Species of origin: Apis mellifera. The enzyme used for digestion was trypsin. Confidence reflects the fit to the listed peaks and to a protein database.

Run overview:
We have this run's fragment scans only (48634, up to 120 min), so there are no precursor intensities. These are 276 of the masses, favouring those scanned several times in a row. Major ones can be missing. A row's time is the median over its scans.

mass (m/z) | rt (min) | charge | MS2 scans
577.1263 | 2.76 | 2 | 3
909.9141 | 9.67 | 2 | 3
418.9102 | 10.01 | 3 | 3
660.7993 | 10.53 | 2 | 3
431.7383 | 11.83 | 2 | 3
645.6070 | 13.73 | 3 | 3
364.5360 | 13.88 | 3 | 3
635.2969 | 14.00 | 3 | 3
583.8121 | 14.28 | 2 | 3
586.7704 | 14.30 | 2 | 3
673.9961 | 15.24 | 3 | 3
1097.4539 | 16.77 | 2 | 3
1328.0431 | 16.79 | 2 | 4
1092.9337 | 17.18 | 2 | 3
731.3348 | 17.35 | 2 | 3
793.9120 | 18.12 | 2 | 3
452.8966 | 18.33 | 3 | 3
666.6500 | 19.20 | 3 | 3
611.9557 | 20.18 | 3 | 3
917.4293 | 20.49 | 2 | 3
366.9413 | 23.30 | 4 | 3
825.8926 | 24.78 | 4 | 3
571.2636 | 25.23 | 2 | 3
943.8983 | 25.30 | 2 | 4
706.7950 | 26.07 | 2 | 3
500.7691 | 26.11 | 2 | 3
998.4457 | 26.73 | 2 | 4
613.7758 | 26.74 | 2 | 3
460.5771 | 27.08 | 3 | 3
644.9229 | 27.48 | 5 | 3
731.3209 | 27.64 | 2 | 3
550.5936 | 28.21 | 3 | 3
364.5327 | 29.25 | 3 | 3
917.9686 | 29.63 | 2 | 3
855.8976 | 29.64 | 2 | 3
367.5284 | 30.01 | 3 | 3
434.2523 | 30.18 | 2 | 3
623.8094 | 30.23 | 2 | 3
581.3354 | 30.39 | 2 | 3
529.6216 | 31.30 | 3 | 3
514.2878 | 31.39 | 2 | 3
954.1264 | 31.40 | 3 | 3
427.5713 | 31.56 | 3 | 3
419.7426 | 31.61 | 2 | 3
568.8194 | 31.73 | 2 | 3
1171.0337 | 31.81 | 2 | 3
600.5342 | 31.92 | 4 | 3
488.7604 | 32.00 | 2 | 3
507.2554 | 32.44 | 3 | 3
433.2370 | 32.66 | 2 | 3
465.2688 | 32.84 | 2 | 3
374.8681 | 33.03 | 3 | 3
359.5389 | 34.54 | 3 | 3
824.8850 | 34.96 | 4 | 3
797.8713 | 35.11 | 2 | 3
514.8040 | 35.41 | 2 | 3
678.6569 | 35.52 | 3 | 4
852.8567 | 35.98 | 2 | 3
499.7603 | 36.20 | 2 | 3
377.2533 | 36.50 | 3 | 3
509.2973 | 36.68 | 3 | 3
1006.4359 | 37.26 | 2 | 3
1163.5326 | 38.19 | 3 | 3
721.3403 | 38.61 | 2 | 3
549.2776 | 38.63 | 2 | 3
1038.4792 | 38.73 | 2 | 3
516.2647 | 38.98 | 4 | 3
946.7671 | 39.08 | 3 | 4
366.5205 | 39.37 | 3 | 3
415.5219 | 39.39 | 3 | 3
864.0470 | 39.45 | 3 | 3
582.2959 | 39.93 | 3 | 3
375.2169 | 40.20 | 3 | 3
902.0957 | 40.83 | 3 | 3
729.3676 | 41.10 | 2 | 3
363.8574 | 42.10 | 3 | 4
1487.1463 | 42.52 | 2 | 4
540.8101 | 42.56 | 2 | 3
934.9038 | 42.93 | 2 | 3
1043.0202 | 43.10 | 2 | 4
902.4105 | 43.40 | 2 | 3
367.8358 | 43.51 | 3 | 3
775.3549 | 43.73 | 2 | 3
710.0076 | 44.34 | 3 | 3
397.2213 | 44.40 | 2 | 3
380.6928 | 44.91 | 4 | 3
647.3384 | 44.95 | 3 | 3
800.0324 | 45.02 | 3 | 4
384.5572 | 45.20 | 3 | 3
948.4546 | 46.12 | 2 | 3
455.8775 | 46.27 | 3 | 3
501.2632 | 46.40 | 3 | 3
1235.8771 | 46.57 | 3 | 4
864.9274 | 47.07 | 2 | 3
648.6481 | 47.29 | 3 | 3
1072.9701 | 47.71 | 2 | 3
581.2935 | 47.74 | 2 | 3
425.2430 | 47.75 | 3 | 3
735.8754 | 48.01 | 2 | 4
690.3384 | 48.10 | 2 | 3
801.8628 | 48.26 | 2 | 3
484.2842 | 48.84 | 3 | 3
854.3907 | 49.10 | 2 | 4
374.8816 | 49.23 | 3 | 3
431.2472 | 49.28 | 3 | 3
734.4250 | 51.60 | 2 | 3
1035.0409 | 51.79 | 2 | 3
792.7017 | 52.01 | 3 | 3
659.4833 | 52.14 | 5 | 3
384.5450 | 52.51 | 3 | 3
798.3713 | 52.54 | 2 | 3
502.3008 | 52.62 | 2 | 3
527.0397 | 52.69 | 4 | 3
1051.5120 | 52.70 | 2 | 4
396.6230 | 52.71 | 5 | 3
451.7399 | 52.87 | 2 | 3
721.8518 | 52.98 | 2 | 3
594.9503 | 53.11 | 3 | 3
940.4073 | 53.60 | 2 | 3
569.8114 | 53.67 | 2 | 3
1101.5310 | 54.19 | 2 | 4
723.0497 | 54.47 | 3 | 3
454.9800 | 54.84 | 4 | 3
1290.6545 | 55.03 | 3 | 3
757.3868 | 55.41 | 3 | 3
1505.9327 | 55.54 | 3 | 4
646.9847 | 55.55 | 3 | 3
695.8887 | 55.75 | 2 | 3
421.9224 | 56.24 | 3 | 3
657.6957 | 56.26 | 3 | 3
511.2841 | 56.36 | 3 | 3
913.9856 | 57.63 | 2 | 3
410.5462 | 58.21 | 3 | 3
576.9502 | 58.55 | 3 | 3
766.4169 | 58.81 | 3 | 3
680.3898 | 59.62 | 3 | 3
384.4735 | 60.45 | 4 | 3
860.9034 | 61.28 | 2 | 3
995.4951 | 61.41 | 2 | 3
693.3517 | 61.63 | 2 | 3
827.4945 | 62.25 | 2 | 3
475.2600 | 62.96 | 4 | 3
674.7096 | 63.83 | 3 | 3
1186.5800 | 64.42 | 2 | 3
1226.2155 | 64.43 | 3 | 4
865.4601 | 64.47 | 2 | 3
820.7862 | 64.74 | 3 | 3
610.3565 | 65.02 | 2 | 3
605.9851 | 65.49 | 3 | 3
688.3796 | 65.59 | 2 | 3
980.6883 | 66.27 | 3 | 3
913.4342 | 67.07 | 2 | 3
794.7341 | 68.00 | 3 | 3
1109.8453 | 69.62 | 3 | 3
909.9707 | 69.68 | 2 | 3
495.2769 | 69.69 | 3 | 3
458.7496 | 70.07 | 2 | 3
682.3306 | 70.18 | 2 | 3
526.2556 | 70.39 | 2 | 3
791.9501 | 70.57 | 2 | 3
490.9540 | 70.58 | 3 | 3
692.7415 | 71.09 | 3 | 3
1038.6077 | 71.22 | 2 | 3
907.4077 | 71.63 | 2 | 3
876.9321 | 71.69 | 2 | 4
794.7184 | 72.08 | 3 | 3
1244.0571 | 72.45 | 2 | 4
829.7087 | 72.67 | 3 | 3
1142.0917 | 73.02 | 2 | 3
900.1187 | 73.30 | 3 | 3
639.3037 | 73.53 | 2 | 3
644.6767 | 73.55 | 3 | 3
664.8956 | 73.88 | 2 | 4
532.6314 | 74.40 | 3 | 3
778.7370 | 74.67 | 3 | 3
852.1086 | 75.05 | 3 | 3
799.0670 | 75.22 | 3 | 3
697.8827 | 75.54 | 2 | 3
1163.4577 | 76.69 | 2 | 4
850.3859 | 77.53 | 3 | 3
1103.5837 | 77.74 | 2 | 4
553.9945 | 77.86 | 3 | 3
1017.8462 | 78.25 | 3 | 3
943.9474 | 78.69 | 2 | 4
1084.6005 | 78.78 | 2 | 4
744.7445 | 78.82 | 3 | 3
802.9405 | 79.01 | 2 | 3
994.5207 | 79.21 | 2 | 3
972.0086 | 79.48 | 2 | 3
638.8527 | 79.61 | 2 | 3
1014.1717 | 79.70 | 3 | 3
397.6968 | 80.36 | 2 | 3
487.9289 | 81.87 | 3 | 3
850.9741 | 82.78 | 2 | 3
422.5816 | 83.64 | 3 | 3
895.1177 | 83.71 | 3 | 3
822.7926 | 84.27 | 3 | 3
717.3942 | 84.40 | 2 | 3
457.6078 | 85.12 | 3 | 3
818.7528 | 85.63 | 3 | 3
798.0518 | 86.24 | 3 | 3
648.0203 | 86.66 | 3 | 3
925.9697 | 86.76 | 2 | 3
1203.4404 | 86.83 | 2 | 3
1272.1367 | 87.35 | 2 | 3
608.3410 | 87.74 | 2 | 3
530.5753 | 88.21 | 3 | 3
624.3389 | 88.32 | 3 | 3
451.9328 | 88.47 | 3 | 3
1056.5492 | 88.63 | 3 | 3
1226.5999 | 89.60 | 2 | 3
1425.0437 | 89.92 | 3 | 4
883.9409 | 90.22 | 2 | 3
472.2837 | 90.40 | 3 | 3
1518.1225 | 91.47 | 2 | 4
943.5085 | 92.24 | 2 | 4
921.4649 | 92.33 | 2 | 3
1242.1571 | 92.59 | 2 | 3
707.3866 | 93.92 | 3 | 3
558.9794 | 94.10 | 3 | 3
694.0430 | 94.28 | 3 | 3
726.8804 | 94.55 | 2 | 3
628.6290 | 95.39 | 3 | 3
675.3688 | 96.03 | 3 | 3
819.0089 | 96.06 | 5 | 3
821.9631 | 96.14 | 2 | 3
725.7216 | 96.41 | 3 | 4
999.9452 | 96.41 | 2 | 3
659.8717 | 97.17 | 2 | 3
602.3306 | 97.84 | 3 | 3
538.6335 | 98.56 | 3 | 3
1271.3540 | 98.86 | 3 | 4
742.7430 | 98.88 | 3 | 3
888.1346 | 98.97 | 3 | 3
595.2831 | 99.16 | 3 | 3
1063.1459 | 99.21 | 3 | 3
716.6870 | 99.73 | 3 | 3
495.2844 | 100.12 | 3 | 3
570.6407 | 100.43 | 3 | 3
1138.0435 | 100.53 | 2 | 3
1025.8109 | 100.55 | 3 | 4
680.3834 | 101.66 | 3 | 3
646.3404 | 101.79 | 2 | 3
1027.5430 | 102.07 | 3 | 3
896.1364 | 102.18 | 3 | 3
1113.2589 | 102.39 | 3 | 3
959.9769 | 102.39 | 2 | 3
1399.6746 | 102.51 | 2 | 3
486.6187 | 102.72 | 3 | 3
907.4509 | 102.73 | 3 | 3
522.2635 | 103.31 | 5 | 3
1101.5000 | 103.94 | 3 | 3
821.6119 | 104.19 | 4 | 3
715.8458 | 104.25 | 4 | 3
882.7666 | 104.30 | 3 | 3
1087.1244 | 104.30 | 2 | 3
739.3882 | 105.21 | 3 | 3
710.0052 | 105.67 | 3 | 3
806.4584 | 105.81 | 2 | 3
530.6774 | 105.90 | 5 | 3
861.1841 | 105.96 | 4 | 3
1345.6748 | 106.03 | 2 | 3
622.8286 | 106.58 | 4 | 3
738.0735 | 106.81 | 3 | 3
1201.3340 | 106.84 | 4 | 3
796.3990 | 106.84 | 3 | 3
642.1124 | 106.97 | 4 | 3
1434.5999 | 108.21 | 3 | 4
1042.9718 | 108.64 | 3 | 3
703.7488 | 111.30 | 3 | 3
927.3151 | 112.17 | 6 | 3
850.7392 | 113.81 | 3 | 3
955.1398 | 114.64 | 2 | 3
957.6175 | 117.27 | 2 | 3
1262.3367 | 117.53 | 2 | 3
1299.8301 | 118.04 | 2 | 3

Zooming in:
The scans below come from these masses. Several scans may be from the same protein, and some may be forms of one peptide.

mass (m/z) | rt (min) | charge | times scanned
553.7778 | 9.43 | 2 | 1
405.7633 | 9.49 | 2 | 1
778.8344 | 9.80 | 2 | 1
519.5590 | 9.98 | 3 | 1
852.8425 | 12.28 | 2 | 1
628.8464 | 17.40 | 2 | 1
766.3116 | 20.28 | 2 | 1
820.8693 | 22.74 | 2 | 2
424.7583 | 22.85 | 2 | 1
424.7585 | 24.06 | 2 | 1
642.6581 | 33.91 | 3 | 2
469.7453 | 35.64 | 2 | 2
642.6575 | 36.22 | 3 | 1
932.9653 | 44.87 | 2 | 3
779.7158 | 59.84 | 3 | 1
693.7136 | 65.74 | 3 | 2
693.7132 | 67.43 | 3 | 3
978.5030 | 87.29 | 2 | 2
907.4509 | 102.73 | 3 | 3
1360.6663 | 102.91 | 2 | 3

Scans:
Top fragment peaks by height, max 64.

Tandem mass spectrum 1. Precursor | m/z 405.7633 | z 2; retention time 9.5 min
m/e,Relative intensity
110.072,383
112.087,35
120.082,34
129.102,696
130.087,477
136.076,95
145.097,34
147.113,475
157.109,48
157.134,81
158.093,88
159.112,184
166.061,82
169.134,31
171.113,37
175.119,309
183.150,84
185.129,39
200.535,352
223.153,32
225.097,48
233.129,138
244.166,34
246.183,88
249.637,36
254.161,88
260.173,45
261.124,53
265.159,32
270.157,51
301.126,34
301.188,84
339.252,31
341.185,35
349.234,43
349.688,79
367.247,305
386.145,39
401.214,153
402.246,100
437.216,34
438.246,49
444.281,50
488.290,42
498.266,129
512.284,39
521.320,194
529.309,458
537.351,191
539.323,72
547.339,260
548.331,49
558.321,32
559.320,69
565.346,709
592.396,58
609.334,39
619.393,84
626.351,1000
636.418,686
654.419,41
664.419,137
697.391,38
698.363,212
Suggested sequence: RPLPTVK (95%)
Explained peaks: b5 at 565.35 | y1-H2O at 129.10 | a6 at 636.42 | y1-NH3 at 130.09 | y1 at 147.11 | b3 at 367.25 | b5-H2O at 547.34 | a5 at 537.35 | b6 at 664.42 | b2 at 254.16 | y2 at 246.18 | y4 at 444.28 | b3-H2O at 349.23 | y6 at 654.42 | imm R-NH3 at 112.09 | a3 at 339.25

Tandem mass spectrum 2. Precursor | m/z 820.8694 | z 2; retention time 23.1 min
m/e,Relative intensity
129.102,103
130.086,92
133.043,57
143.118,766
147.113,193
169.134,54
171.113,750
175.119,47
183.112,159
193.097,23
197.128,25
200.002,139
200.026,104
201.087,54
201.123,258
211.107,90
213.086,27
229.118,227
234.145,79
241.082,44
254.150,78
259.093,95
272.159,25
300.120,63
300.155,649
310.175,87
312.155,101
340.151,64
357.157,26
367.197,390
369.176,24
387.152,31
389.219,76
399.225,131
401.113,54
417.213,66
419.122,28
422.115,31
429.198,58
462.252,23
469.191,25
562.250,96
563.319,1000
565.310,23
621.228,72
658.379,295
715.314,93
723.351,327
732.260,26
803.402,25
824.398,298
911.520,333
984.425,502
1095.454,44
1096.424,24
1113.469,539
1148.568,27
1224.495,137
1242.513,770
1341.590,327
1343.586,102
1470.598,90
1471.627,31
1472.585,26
Suggested sequence: AVEVEEC(cam)TC(cam)PVGYK (99%)
Explained peaks: y5 at 563.32 | y10 at 1242.51 | a2 at 143.12 | b2 at 171.11 | b3 at 300.16 | y9 at 1113.47 | y8 at 984.43 | y3 at 367.20 | y6 at 723.35 | y11 at 1341.59 | y7 at 824.40 | internal-VE-CO at 201.12 | internal-VE at 229.12 | y1 at 147.11 | y10-H2O at 1224.50 | b4 at 399.23 | y1-H2O at 129.10 | internal-EE at 259.09 | y1-NH3 at 130.09 | internal-VE-H2O at 211.11 | y2 at 310.18 | internal-PVG at 254.15 | internal-PVGY at 417.21 | imm C(cam) at 133.04 | internal-EEC(cam)-H2O at 401.11 | internal-PV-CO at 169.13 | internal-EE-H2O at 241.08 | y9-H2O at 1095.45 | internal-C(cam)TC(cam) at 422.12 | internal-EEC(cam) at 419.12 | internal-C(cam)PV at 357.16 | a3 at 272.16 | internal-PV at 197.13

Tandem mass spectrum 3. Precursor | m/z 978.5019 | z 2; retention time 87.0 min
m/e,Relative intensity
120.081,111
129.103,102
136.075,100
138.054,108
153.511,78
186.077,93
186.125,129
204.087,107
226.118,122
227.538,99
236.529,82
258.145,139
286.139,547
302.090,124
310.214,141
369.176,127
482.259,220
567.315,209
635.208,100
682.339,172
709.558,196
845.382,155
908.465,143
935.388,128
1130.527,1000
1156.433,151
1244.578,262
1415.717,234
Suggested sequence: DGILTIVNPSTYDSGIYK (90%)
Explained peaks: y10 at 1130.53 | b3 at 286.14 | y11 at 1244.58 | b5-H2O at 482.26 | y5 at 567.32 | y6 at 682.34 | a3 at 258.15 | y1-H2O at 129.10 | imm Y at 136.08

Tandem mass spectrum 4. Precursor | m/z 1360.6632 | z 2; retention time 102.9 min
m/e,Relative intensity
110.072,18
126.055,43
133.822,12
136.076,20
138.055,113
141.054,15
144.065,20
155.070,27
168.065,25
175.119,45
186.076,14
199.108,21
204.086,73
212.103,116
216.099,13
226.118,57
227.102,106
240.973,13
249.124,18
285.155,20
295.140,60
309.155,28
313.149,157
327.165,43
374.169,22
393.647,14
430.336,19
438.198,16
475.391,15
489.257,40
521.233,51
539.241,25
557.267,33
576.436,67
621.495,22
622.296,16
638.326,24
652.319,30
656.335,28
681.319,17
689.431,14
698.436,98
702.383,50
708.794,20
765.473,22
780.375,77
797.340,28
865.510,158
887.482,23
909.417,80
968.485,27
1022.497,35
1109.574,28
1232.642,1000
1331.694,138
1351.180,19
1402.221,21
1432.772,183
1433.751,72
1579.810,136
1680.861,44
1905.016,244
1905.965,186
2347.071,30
Suggested sequence: EFPEPNTPQTFTVPLLEQYWQR (90%)
Explained peaks: y9 at 1232.64 | y15 at 1905.97 | y11 at 1432.77 | internal-PNT at 313.15 | y10 at 1331.69 | y12 at 1579.81 | internal-PN at 212.10 | internal-PE at 227.10 | y6 at 909.42 | y5 at 780.38 | internal-PNT-H2O at 295.14 | internal-PQ at 226.12 | y1 at 175.12 | y13 at 1680.86 | internal-TPQ at 327.17 | y3 at 489.26 | y7 at 1022.50 | y4 at 652.32 | y18++ at 1109.57 | b7-H2O at 797.34 | internal-TPQ-H2O at 309.16 | internal-PEPNT at 539.24 | b3 at 374.17 | internal-TP at 199.11 | imm Y at 136.08 | a2 at 249.12 | internal-PEPN at 438.20 | internal-NT at 216.10

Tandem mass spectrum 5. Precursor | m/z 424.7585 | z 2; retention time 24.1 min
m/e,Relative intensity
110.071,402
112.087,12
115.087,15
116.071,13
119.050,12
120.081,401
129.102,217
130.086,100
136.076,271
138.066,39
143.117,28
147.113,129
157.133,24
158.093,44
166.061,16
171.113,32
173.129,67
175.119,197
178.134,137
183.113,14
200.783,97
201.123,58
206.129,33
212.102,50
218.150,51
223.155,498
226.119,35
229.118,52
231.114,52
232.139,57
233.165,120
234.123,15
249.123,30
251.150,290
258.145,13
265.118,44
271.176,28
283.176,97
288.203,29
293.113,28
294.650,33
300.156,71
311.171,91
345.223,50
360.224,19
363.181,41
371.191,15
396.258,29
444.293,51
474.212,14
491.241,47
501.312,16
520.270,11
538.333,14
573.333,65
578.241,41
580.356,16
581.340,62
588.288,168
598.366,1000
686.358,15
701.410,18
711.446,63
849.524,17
Suggested sequence: HLPGGVLR (99%)
Explained peaks: y6 at 598.37 | a2 at 223.16 | imm H at 110.07 | b2 at 251.15 | y1 at 175.12 | internal-PGGV at 311.17 | y7 at 711.45 | y6-NH3 at 581.34 | y4 at 444.29 | internal-PGG at 212.10 | y1-NH3 at 158.09 | y2 at 288.20 | y2-NH3 at 271.18 | y5 at 501.31 | imm R-NH3 at 112.09

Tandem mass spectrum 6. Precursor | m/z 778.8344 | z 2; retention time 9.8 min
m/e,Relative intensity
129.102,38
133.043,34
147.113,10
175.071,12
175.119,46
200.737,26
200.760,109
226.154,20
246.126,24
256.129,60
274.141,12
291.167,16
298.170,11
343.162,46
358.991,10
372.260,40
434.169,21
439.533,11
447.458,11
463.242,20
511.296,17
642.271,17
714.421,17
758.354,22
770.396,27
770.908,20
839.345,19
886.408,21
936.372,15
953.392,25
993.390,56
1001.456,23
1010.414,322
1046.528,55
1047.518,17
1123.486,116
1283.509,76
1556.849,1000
Suggested sequence: SSVC(cam)IGNTC(cam)DC(cam)KR (99%)
Explained peaks: y8 at 1010.41 | y9 at 1123.49 | y10 at 1283.51 | b3-H2O at 256.13 | y8-NH3 at 993.39 | y1 at 175.12 | imm C(cam) at 133.04 | y7 at 953.39 | b4 at 434.17 | y3 at 463.24 | y6 at 839.35 | y10++ at 642.27 | y7-NH3 at 936.37 | b3 at 274.14 | b2 at 175.07

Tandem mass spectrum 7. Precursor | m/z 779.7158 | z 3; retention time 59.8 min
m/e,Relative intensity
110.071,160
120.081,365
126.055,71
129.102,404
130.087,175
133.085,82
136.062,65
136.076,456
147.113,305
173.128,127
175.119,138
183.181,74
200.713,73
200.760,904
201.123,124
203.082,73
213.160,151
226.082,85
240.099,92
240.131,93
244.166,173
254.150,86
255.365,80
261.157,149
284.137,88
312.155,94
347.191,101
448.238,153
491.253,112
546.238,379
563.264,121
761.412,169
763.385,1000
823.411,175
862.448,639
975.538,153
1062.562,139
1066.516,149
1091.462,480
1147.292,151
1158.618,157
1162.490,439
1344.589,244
Suggested sequence: ATYTTHTDEAALSLVSLDTAEK (90%)
Explained peaks: y7 at 763.39 | y8 at 862.45 | b10 at 1091.46 | imm Y at 136.08 | b11 at 1162.49 | y1-H2O at 129.10 | b10++ at 546.24 | y1 at 147.11 | b13-H2O at 1344.59 | y16-NH3++ at 823.41 | y1-NH3 at 130.09 | imm H at 110.07 | y11-NH3 at 1158.62 | y9 at 975.54 | y4 at 448.24 | internal-LV at 213.16 | y10 at 1062.56 | internal-LS-CO at 173.13 | internal-LS at 201.12 | y5 at 563.26 | y3 at 347.19

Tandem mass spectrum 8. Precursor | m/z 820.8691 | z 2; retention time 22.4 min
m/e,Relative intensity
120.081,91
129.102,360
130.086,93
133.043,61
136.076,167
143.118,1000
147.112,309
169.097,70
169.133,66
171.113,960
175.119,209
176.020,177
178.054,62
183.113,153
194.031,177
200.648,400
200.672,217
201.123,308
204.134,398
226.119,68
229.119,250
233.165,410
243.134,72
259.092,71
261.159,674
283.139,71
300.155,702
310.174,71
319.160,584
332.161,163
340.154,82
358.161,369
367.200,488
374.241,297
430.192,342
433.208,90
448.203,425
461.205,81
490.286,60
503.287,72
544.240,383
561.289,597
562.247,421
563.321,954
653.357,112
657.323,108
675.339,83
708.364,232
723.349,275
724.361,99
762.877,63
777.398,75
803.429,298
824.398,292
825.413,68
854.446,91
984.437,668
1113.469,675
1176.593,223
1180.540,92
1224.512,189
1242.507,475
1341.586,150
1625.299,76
Same precursor as scan 2. The peaks in common include scan 2's y3, y5, y6, y7, y8, y9, y10 and y11.
Suggested sequence: AVEVEEC(cam)TC(cam)PVGYK (99%)
Explained peaks: a2 at 143.12 | b2 at 171.11 | y5 at 563.32 | b3 at 300.16 | y9 at 1113.47 | y8 at 984.44 | y3 at 367.20 | y10 at 1242.51 | internal-EVE at 358.16 | y1-H2O at 129.10 | y1 at 147.11 | internal-VE-CO at 201.12 | y7 at 824.40 | y6 at 723.35 | internal-VE at 229.12 | y10-H2O at 1224.51 | imm Y at 136.08 | y11 at 1341.59 | y1-NH3 at 130.09 | internal-EE at 259.09 | y2 at 310.17 | imm C(cam) at 133.04

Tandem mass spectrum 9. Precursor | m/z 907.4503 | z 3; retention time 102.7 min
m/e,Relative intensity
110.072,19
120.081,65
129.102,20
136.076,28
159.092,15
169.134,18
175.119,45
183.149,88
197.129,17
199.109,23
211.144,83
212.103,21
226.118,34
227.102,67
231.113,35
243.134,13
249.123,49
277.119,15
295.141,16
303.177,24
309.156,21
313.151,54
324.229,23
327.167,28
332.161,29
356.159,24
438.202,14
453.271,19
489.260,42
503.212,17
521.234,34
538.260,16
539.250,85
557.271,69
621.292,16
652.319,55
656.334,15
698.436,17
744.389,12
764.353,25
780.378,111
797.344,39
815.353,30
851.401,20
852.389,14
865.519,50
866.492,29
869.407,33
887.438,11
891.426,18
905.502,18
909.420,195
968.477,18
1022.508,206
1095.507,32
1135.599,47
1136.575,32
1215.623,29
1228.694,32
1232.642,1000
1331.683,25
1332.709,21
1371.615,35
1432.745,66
Same neutral mass as scan 4, in a different charge state and at about the same time. Recurring here: that scan's y1, y3, y4, y5, y6, y7, y9 and y11.
Suggested sequence: EFPEPNTPQTFTVPLLEQYWQR (99%)
Explained peaks: y9 at 1232.64 | y7 at 1022.51 | y6 at 909.42 | y5 at 780.38 | internal-PL-CO at 183.15 | internal-PL at 211.14 | internal-PE at 227.10 | y11 at 1432.75 | imm F at 120.08 | y4 at 652.32 | internal-PNT at 313.15 | a2 at 249.12 | y8 at 1135.60 | y1 at 175.12 | y3 at 489.26 | b7-H2O at 797.34 | b12-H2O at 1371.62 | internal-PQ at 226.12 | b7 at 815.35 | y9-NH3 at 1215.62 | internal-TPQ at 327.17 | imm Y at 136.08 | b3-H2O at 356.16 | y2 at 303.18 | internal-TP at 199.11 | internal-PLL at 324.23 | internal-PN at 212.10 | internal-TPQ-H2O at 309.16 | internal-PLLE at 453.27 | internal-VP-CO at 169.13 | b4 at 503.21 | internal-VP at 197.13 | internal-PNTPQ at 538.26 | internal-PNT-H2O at 295.14 | imm W at 159.09 | b2 at 277.12 | internal-PEPN at 438.20 | internal-LE at 243.13 | internal-PLLEQY at 744.39

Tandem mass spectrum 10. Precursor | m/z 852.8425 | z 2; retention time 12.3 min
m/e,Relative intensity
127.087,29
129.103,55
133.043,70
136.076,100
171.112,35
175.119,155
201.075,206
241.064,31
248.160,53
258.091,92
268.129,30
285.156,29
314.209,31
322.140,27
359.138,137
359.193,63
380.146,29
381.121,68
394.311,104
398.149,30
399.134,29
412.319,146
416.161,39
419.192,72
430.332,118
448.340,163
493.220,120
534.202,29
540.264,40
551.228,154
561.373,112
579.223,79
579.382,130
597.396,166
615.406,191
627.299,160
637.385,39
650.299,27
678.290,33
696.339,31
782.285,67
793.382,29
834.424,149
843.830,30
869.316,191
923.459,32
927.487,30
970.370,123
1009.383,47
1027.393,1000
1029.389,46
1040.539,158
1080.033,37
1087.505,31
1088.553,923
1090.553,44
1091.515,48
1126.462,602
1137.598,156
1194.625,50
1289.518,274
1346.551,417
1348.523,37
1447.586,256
Suggested sequence: C(cam)PTGYVGTSC(cam)ESC(cam)AR (99%)
Explained peaks: y9 at 1027.39 | y10 at 1126.46 | y12 at 1346.55 | y11 at 1289.52 | y13 at 1447.59 | y7 at 869.32 | y1 at 175.12 | a5 at 551.23 | b3 at 359.14 | y8 at 970.37 | y4 at 493.22 | imm Y at 136.08 | b2 at 258.09 | b5 at 579.22 | internal-PTGY at 419.19 | a1 at 133.04 | y6 at 782.29 | y9-H2O at 1009.38 | b4 at 416.16 | b6 at 678.29 | prec-H2O++ at 843.83 | b4-H2O at 398.15 | a6 at 650.30 | internal-TGY at 322.14

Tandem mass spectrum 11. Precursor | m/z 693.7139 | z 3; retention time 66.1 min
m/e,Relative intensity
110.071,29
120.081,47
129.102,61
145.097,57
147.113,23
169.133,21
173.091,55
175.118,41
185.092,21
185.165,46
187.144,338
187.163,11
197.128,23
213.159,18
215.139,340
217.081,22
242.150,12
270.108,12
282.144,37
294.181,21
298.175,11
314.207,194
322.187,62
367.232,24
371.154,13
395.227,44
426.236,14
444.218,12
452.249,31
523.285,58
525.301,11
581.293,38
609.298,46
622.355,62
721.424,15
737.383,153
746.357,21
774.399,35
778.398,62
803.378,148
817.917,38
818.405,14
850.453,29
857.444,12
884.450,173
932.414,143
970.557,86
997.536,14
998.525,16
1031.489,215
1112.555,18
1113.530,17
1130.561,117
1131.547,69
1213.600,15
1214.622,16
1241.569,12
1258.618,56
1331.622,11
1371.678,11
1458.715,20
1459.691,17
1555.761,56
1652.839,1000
Suggested sequence: TIVIPPSLQVVEGHSAEFR (99%)
Explained peaks: y15 at 1652.84 | b2 at 215.14 | a2 at 187.14 | y9 at 1031.49 | b3 at 314.21 | y7 at 803.38 | y8 at 932.41 | y10 at 1130.56 | y14++ at 778.40 | internal-PPSLQV at 622.36 | y2 at 322.19 | internal-PPSLQ at 523.29 | y11 at 1258.62 | imm F at 120.08 | internal-IV-CO at 185.17 | y5 at 609.30 | internal-IPPS at 395.23 | y1 at 175.12 | y15-H2O++ at 817.92 | internal-PPS at 282.14 | imm H at 110.07 | b2-H2O at 197.13 | internal-PS at 185.09 | y6 at 746.36 | y10-H2O at 1112.56 | internal-IV at 213.16 | y10-NH3 at 1113.53 | internal-PSLQ at 426.24 | y15-NH3++ at 818.41 | internal-LQ at 242.15 | internal-PSL at 298.18 | internal-PSLQV at 525.30

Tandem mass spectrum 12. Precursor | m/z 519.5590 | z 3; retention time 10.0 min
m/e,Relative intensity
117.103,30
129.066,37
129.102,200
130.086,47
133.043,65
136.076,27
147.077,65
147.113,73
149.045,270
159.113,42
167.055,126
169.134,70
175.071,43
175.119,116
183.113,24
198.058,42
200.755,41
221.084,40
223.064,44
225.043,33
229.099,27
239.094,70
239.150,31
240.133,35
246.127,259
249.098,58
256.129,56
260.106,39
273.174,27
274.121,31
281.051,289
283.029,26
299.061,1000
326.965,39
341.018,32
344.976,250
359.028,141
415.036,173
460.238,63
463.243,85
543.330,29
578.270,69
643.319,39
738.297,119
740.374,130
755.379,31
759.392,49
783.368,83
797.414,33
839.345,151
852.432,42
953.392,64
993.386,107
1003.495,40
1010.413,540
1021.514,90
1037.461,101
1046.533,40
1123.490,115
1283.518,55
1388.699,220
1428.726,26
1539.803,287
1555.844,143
Same neutral mass as scan 6, at another charge and at about the same time. Recurring here: scan 6's b2, y1, y3, y6, y7, y8, y9 and y10.
Suggested sequence: SSVC(cam)IGNTC(cam)DC(cam)KR (99%)
Explained peaks: y8 at 1010.41 | y6 at 839.35 | y5 at 738.30 | y1 at 175.12 | y9 at 1123.49 | y8-NH3 at 993.39 | y3 at 463.24 | y4 at 578.27 | a2 at 147.08 | imm C(cam) at 133.04 | y7 at 953.39 | b3-H2O at 256.13 | y10 at 1283.52 | b2 at 175.07

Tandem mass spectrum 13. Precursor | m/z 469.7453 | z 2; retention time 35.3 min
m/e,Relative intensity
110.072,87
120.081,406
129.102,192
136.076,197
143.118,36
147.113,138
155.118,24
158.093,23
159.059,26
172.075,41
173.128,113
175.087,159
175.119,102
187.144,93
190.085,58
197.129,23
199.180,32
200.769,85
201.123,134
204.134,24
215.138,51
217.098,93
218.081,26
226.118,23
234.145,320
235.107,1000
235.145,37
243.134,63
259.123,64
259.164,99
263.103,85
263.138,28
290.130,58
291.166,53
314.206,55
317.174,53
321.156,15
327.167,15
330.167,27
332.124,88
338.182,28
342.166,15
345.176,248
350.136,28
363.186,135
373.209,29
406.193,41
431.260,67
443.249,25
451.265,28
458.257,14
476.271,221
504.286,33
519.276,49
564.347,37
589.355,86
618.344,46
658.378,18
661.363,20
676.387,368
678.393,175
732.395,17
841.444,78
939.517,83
Suggested sequence: DFSLIESK (99%)
Explained peaks: a2 at 235.11 | imm F at 120.08 | y6 at 676.39 | y2 at 234.15 | y3-H2O at 345.18 | y4 at 476.27 | y1-H2O at 129.10 | y1 at 147.11 | y3 at 363.19 | internal-SL at 201.12 | internal-SL-CO at 173.13 | b3-H2O at 332.12 | y5 at 589.36 | b2 at 263.10 | internal-IE at 243.13 | internal-SLI at 314.21 | internal-IE-CO at 215.14 | b3 at 350.14 | internal-IES at 330.17 | internal-SLIE at 443.25 | y6-H2O at 658.38 | y4-H2O at 458.26
Likely also present: MWVLDSGK [z=2] - y2 at 204.13 | y3 at 291.17 | y4 at 406.19 | y5 at 519.28 | y6 at 618.34

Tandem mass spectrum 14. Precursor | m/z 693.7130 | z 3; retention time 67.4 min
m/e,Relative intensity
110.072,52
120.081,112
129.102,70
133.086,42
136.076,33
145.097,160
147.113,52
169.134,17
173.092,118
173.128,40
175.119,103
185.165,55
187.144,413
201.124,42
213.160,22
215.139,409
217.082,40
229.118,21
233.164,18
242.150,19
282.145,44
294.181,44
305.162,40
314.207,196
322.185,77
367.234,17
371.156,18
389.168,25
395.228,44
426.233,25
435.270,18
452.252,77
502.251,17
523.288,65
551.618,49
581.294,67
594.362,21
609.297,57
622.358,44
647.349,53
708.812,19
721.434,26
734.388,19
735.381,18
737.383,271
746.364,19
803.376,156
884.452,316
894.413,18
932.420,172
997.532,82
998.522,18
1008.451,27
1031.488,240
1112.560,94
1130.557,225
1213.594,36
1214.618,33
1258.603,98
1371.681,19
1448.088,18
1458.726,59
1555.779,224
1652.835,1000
The same precursor as scan 11. Recurring here: scan 11's y5, y6, y7, y8, y9, y10, y11 and y15.
Suggested sequence: TIVIPPSLQVVEGHSAEFR (99%)
Explained peaks: y15 at 1652.84 | a2 at 187.14 | b2 at 215.14 | y9 at 1031.49 | y10 at 1130.56 | y14 at 1555.78 | b3 at 314.21 | y8 at 932.42 | y7 at 803.38 | imm F at 120.08 | y1 at 175.12 | y11 at 1258.60 | y2 at 322.19 | internal-PPSLQ at 523.29 | y13 at 1458.73 | y5 at 609.30 | internal-IV-CO at 185.17 | imm H at 110.07 | internal-PPSLQV at 622.36 | internal-IPPS at 395.23 | internal-PPS at 282.15 | internal-SL at 201.12 | y2-NH3 at 305.16 | internal-SL-CO at 173.13 | internal-PSLQ at 426.23 | internal-IV at 213.16 | internal-VE at 229.12 | internal-LQ at 242.15 | y6 at 746.36 | y12 at 1371.68

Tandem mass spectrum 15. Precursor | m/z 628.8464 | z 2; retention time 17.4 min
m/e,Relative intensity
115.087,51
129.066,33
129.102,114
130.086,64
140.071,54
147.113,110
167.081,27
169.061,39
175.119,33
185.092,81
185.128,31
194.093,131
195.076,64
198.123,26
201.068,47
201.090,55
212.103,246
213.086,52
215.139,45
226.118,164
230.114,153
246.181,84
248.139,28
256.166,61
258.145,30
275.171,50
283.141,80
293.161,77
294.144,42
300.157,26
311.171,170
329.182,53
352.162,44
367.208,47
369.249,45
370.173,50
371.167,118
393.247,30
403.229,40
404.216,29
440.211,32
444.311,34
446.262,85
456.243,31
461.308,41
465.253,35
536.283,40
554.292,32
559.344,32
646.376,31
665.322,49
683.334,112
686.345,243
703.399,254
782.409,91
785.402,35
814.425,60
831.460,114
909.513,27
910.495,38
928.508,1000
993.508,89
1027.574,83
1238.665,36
Suggested sequence: QTVPQGSIAEVK (99%)
Explained peaks: y9 at 928.51 | y7 at 703.40 | b2-H2O at 212.10 | b3-H2O at 311.17 | internal-PQ at 226.12 | b2 at 230.11 | y1-H2O at 129.10 | y8 at 831.46 | y1 at 147.11 | b10-H2O at 993.51 | y4 at 446.26 | y2 at 246.18 | y10 at 1027.57 | internal-PQG at 283.14 | y1-NH3 at 130.09 | y8-NH3 at 814.43 | b3 at 329.18 | b2-NH3 at 213.09 | internal-PQGS at 370.17 | b5-H2O at 536.28 | y9-H2O at 910.50 | b5 at 554.29 | y5 at 559.34 | y6 at 646.38 | y9-NH3++ at 456.24 | internal-IA at 185.13 | internal-GSI at 258.15 | internal-AEV at 300.16 | internal-PQ-CO at 198.12

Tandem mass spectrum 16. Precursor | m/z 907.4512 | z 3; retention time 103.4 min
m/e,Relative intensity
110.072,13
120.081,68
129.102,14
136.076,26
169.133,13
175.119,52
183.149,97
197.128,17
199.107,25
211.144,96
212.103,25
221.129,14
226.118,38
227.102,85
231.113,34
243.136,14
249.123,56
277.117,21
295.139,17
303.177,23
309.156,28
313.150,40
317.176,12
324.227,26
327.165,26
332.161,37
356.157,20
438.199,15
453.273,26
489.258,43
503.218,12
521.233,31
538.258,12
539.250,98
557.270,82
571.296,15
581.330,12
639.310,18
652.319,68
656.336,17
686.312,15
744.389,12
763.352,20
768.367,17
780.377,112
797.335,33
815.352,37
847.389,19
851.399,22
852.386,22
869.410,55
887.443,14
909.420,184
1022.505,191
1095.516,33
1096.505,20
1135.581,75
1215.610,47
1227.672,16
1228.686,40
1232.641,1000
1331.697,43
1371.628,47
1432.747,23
Same precursor as scan 9. The peaks in common include that scan's y3, y4, y5, y6, y7, y8, y9 and y11.
Suggested sequence: EFPEPNTPQTFTVPLLEQYWQR (99%)
Explained peaks: y9 at 1232.64 | y7 at 1022.51 | y6 at 909.42 | y5 at 780.38 | internal-PL-CO at 183.15 | internal-PL at 211.14 | internal-PE at 227.10 | y8 at 1135.58 | imm F at 120.08 | y4 at 652.32 | a2 at 249.12 | y1 at 175.12 | y9-NH3 at 1215.61 | b12-H2O at 1371.63 | y10 at 1331.70 | y3 at 489.26 | internal-PNT at 313.15 | internal-PQ at 226.12 | b7 at 815.35 | b7-H2O at 797.34 | internal-TPQ-H2O at 309.16 | internal-PLLE at 453.27 | internal-PLL at 324.23 | imm Y at 136.08 | internal-TPQ at 327.17 | internal-TP at 199.11 | internal-PN at 212.10 | y2 at 303.18 | y11 at 1432.75 | b2 at 277.12 | b3-H2O at 356.16 | y5-NH3 at 763.35 | internal-PNTPQT at 639.31 | internal-PNT-H2O at 295.14 | internal-VP at 197.13 | internal-PEPN at 438.20 | internal-LE at 243.14 | internal-VP-CO at 169.13 | b4 at 503.22 | internal-PLLEQ at 581.33 | internal-PLLEQY at 744.39 | internal-PNTPQ at 538.26

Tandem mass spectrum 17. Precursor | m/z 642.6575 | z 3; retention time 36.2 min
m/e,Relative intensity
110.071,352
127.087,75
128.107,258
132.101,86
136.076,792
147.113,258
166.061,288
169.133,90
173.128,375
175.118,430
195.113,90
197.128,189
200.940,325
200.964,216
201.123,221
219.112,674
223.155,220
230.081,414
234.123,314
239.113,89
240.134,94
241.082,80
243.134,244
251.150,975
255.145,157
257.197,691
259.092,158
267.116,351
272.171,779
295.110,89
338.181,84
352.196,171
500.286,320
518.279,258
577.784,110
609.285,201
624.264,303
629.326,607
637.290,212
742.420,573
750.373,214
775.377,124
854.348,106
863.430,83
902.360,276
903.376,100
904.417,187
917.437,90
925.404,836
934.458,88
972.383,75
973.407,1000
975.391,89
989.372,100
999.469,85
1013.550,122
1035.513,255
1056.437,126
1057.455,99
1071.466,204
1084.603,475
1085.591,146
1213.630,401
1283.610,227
Suggested sequence: VTGSSGSHEASAIIEVEPR (99%)
Explained peaks: y2 at 272.17 | y5 at 629.33 | y6 at 742.42 | y10 at 1084.60 | y1 at 175.12 | y11 at 1213.63 | a2 at 173.13 | imm H at 110.07 | y4 at 500.29 | b2 at 201.12 | b12 at 1071.47 | y2-NH3 at 255.15 | y9 at 1013.55 | b3-H2O at 240.13 | y17++ at 863.43

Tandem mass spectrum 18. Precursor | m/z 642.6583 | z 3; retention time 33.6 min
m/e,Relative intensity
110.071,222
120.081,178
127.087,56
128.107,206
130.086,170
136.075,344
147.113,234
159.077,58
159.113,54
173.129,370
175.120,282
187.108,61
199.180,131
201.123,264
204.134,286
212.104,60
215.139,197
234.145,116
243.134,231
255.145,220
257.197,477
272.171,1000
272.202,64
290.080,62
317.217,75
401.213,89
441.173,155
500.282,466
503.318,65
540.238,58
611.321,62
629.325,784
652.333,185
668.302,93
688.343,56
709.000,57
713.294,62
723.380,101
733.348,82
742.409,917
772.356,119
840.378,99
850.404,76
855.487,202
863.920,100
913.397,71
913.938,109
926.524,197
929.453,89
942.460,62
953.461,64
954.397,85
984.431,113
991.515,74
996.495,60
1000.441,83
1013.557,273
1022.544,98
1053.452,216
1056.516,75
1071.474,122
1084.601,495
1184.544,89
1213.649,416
The same precursor as scan 17, but 3 min earlier. The peaks in common include scan 17's y1, y2, y4, y5, y6, y9, y10 and y11.
Suggested sequence: VTGSSGSHEASAIIEVEPR (99%)
Explained peaks: y2 at 272.17 | y6 at 742.41 | y5 at 629.33 | y10 at 1084.60 | y4 at 500.28 | y11 at 1213.65 | a2 at 173.13 | y1 at 175.12 | y9 at 1013.56 | b2 at 201.12 | internal-IE at 243.13 | imm H at 110.07 | y2-NH3 at 255.15 | b12-H2O at 1053.45 | y7 at 855.49 | y8 at 926.52 | internal-IE-CO at 215.14 | b12 at 1071.47 | y18++ at 913.94 | y3 at 401.21 | b13 at 1184.54 | b11 at 1000.44 | b10 at 913.40 | y5-H2O at 611.32 | internal-TG at 159.08

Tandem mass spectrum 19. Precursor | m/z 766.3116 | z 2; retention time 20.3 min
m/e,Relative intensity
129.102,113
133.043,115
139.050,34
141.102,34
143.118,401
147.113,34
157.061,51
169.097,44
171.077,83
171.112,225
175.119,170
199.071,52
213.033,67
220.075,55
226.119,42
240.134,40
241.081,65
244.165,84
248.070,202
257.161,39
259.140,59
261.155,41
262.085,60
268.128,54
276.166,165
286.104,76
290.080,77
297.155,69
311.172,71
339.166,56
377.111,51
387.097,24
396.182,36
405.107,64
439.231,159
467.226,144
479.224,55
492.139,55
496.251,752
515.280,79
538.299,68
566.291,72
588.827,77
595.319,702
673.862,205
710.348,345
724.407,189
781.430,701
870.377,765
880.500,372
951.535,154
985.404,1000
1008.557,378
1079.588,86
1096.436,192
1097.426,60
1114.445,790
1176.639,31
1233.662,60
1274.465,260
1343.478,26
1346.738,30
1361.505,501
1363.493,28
Suggested sequence: GLSC(cam)EDC(cam)DVGYTR (99%)
Explained peaks: y8 at 985.40 | y9 at 1114.45 | y7 at 870.38 | y4 at 496.25 | y5 at 595.32 | y11 at 1361.51 | a2 at 143.12 | y6 at 710.35 | y10 at 1274.47 | b2 at 171.11 | internal-SC(cam) at 248.07 | y9-H2O at 1096.44 | y1 at 175.12 | y2 at 276.17 | y3 at 439.23 | imm C(cam) at 133.04 | internal-C(cam)E at 290.08 | internal-C(cam)ED at 405.11 | y9-NH3 at 1097.43 | internal-C(cam)E-CO at 262.09 | y2-NH3 at 259.14 | y4-NH3 at 479.22 | internal-SC(cam)ED at 492.14 | internal-SC(cam)-CO at 220.08 | internal-SC(cam)E at 377.11 | b3-H2O at 240.13 | internal-C(cam)ED-H2O at 387.10

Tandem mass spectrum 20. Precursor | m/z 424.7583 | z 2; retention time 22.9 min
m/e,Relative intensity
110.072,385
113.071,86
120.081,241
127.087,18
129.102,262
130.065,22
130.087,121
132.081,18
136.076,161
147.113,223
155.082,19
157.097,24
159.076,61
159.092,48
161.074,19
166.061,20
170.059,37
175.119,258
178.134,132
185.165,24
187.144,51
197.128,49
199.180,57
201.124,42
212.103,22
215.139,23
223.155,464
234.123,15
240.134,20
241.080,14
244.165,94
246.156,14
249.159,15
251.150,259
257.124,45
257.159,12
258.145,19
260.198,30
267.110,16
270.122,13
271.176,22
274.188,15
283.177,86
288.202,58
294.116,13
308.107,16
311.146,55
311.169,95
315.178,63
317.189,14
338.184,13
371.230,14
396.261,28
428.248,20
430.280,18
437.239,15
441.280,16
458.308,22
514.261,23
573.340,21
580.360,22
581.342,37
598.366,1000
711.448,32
Same precursor as scan 5. Shared peaks include that scan's b2, y1, y2, y6 and y7.
Suggested sequence: HLPGGVLR (90%)
Explained peaks: y6 at 598.37 | a2 at 223.16 | imm H at 110.07 | internal-GV-CO at 129.10 | b2 at 251.15 | y1 at 175.12 | internal-PGGV at 311.17 | y2 at 288.20 | y6-NH3 at 581.34 | y7 at 711.45 | internal-GV at 157.10 | internal-PGG at 212.10 | y2-NH3 at 271.18 | internal-PG at 155.08 | internal-PG-CO at 127.09

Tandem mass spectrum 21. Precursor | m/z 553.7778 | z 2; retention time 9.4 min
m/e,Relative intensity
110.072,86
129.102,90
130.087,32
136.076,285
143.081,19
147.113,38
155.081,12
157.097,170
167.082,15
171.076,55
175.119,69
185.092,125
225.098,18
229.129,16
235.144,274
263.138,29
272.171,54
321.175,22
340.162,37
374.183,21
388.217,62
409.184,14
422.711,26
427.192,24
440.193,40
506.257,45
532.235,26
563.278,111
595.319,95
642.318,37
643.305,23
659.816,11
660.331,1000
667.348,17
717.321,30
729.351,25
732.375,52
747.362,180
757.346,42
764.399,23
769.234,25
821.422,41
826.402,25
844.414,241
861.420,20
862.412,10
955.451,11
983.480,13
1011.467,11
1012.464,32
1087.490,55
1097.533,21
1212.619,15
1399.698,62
Suggested sequence: YVPSPGGQSSK (99%)
Explained peaks: y7 at 660.33 | imm Y at 136.08 | a2 at 235.14 | y9 at 844.41 | y8 at 747.36 | internal-PS-CO at 157.10 | internal-PS at 185.09 | y6 at 563.28 | y1-H2O at 129.10 | y5 at 506.26 | y1 at 147.11 | internal-PGGQ at 340.16 | y7-H2O at 642.32 | y1-NH3 at 130.09 | b2 at 263.14 | y9++ at 422.71 | y8-H2O at 729.35 | y9-H2O at 826.40 | internal-PGGQS at 427.19 | y7-NH3 at 643.31 | y3 at 321.18 | y8++ at 374.18 | internal-PS-H2O at 167.08 | internal-PG at 155.08

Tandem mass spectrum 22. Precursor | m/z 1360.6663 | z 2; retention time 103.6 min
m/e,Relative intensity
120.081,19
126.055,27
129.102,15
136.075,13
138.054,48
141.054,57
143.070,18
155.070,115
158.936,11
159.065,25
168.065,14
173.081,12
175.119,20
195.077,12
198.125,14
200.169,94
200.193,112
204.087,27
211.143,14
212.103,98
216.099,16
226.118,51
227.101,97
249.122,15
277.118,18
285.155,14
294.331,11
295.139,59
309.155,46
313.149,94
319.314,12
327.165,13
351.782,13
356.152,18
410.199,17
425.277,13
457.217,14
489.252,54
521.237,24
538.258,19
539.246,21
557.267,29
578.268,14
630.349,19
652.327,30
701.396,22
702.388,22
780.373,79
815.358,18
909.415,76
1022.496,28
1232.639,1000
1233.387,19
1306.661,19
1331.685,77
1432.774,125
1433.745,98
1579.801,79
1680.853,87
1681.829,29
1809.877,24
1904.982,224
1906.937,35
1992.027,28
Same precursor as scan 4. Recurring here: scan 4's y5, y6, y7, y9, y10, y11, y12 and y13.
Suggested sequence: EFPEPNTPQTFTVPLLEQYWQR (99%)
Explained peaks: y9 at 1232.64 | y11 at 1432.77 | internal-PN at 212.10 | internal-PE at 227.10 | internal-PNT at 313.15 | y13 at 1680.85 | y5 at 780.37 | y12 at 1579.80 | y10 at 1331.69 | y6 at 909.42 | internal-PNT-H2O at 295.14 | y3 at 489.25 | internal-PQ at 226.12 | internal-TPQ-H2O at 309.16 | y4 at 652.33 | b15-NH3 at 1681.83 | y7 at 1022.50 | internal-PEPNT at 539.25 | y1 at 175.12 | internal-PNTPQ at 538.26 | imm F at 120.08 | b3-H2O at 356.15 | b7 at 815.36 | b2 at 277.12 | internal-PNTP at 410.20 | a2 at 249.12 | internal-PL at 211.14 | internal-TPQ at 327.17 | imm Y at 136.08

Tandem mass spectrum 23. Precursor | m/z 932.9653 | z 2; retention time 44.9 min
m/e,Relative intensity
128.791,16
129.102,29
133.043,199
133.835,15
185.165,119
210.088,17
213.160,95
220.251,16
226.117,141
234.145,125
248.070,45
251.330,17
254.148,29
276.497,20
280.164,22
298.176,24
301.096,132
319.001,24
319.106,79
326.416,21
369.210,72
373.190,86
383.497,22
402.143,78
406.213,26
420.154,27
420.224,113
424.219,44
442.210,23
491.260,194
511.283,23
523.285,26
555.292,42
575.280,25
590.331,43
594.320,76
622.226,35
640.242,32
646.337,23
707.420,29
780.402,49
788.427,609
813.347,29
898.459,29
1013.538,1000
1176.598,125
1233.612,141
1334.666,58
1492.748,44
Suggested sequence: LVC(cam)SATGYPQPTVAWSK (99%)
Explained peaks: y9 at 1013.54 | y7 at 788.43 | imm C(cam) at 133.04 | y4 at 491.26 | y11 at 1233.61 | internal-PQ at 226.12 | internal-C(cam)SA-H2O at 301.10 | y2 at 234.15 | y10 at 1176.60 | a2 at 185.17 | y3 at 420.22 | b2 at 213.16 | b3 at 373.19 | internal-C(cam)SA at 319.11 | internal-PQPTVA at 594.32 | internal-PTVA at 369.21 | y12 at 1334.67 | internal-C(cam)S at 248.07 | y14 at 1492.75 | internal-PQPT at 424.22 | y5 at 590.33 | internal-PTVAW at 555.29 | y1-H2O at 129.10 | internal-C(cam)SAT at 420.15 | internal-PQPTV at 523.29 | internal-PTV at 298.18 | b4-H2O at 442.21 | internal-PTV-H2O at 280.16

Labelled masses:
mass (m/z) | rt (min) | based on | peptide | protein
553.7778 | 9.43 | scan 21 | YVPSPGGQSSK | Basement membrane-specific heparan sulfate proteoglycan core protein isoform X5 (A0A7M7MME5)
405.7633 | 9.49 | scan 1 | RPLPTVK | Basement membrane-specific heparan sulfate proteoglycan core protein isoform X5 (A0A7M7MME5)
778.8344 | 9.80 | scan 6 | SSVC(cam)IGNTC(cam)DC(cam)KR | Basement membrane-specific heparan sulfate proteoglycan core protein isoform X5 (A0A7M7MME5)
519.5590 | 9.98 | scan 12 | SSVC(cam)IGNTC(cam)DC(cam)KR | Basement membrane-specific heparan sulfate proteoglycan core protein isoform X5 (A0A7M7MME5)
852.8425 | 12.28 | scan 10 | C(cam)PTGYVGTSC(cam)ESC(cam)AR | Basement membrane-specific heparan sulfate proteoglycan core protein isoform X5 (A0A7M7MME5)
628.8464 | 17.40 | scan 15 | QTVPQGSIAEVK | Basement membrane-specific heparan sulfate proteoglycan core protein isoform X5 (A0A7M7MME5)
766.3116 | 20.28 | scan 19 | GLSC(cam)EDC(cam)DVGYTR | Basement membrane-specific heparan sulfate proteoglycan core protein isoform X5 (A0A7M7MME5)
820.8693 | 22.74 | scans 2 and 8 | AVEVEEC(cam)TC(cam)PVGYK | Basement membrane-specific heparan sulfate proteoglycan core protein isoform X5 (A0A7M7MME5)
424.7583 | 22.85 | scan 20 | HLPGGVLR | Basement membrane-specific heparan sulfate proteoglycan core protein isoform X5 (A0A7M7MME5)
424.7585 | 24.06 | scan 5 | HLPGGVLR | Basement membrane-specific heparan sulfate proteoglycan core protein isoform X5 (A0A7M7MME5)
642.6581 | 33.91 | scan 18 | VTGSSGSHEASAIIEVEPR | Basement membrane-specific heparan sulfate proteoglycan core protein isoform X5 (A0A7M7MME5)
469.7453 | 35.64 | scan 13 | DFSLIESK | Basement membrane-specific heparan sulfate proteoglycan core protein isoform X5 (A0A7M7MME5)
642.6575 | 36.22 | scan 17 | VTGSSGSHEASAIIEVEPR | Basement membrane-specific heparan sulfate proteoglycan core protein isoform X5 (A0A7M7MME5)
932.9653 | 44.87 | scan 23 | LVC(cam)SATGYPQPTVAWSK | Basement membrane-specific heparan sulfate proteoglycan core protein isoform X5 (A0A7M7MME5)
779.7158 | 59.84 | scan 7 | ATYTTHTDEAALSLVSLDTAEK | Basement membrane-specific heparan sulfate proteoglycan core protein isoform X5 (A0A7M7MME5)
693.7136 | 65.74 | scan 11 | TIVIPPSLQVVEGHSAEFR | Basement membrane-specific heparan sulfate proteoglycan core protein isoform X5 (A0A7M7MME5)
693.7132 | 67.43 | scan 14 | TIVIPPSLQVVEGHSAEFR | Basement membrane-specific heparan sulfate proteoglycan core protein isoform X5 (A0A7M7MME5)
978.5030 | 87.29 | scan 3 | DGILTIVNPSTYDSGIYK | Basement membrane-specific heparan sulfate proteoglycan core protein isoform X5 (A0A7M7MME5)
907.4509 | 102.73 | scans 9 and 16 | EFPEPNTPQTFTVPLLEQYWQR | Basement membrane-specific heparan sulfate proteoglycan core protein isoform X5 (A0A7M7MME5)
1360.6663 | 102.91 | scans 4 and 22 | EFPEPNTPQTFTVPLLEQYWQR | Basement membrane-specific heparan sulfate proteoglycan core protein isoform X5 (A0A7M7MME5)

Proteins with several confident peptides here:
- Scans 1, 2, 3, 4, 5, 6, 7, 8, 9, 10, 11, 12, 13, 14, 15, 16, 17, 18, 19, 20, 21, 22 and 23: 15 peptides of Basement membrane-specific heparan sulfate proteoglycan core protein isoform X5 (LOC409722, A0A7M7MME5). These scans cover residues 1833-1840, 1900-1910, 1932-1953, 1978-1999, 2007-2033, 2110-2122, 2357-2371, 2645-2663, 2785-2802, 2825-2831, 2837-2848, 2896-2914, 2966-2973 and 3029-3045 of its 3931 residues.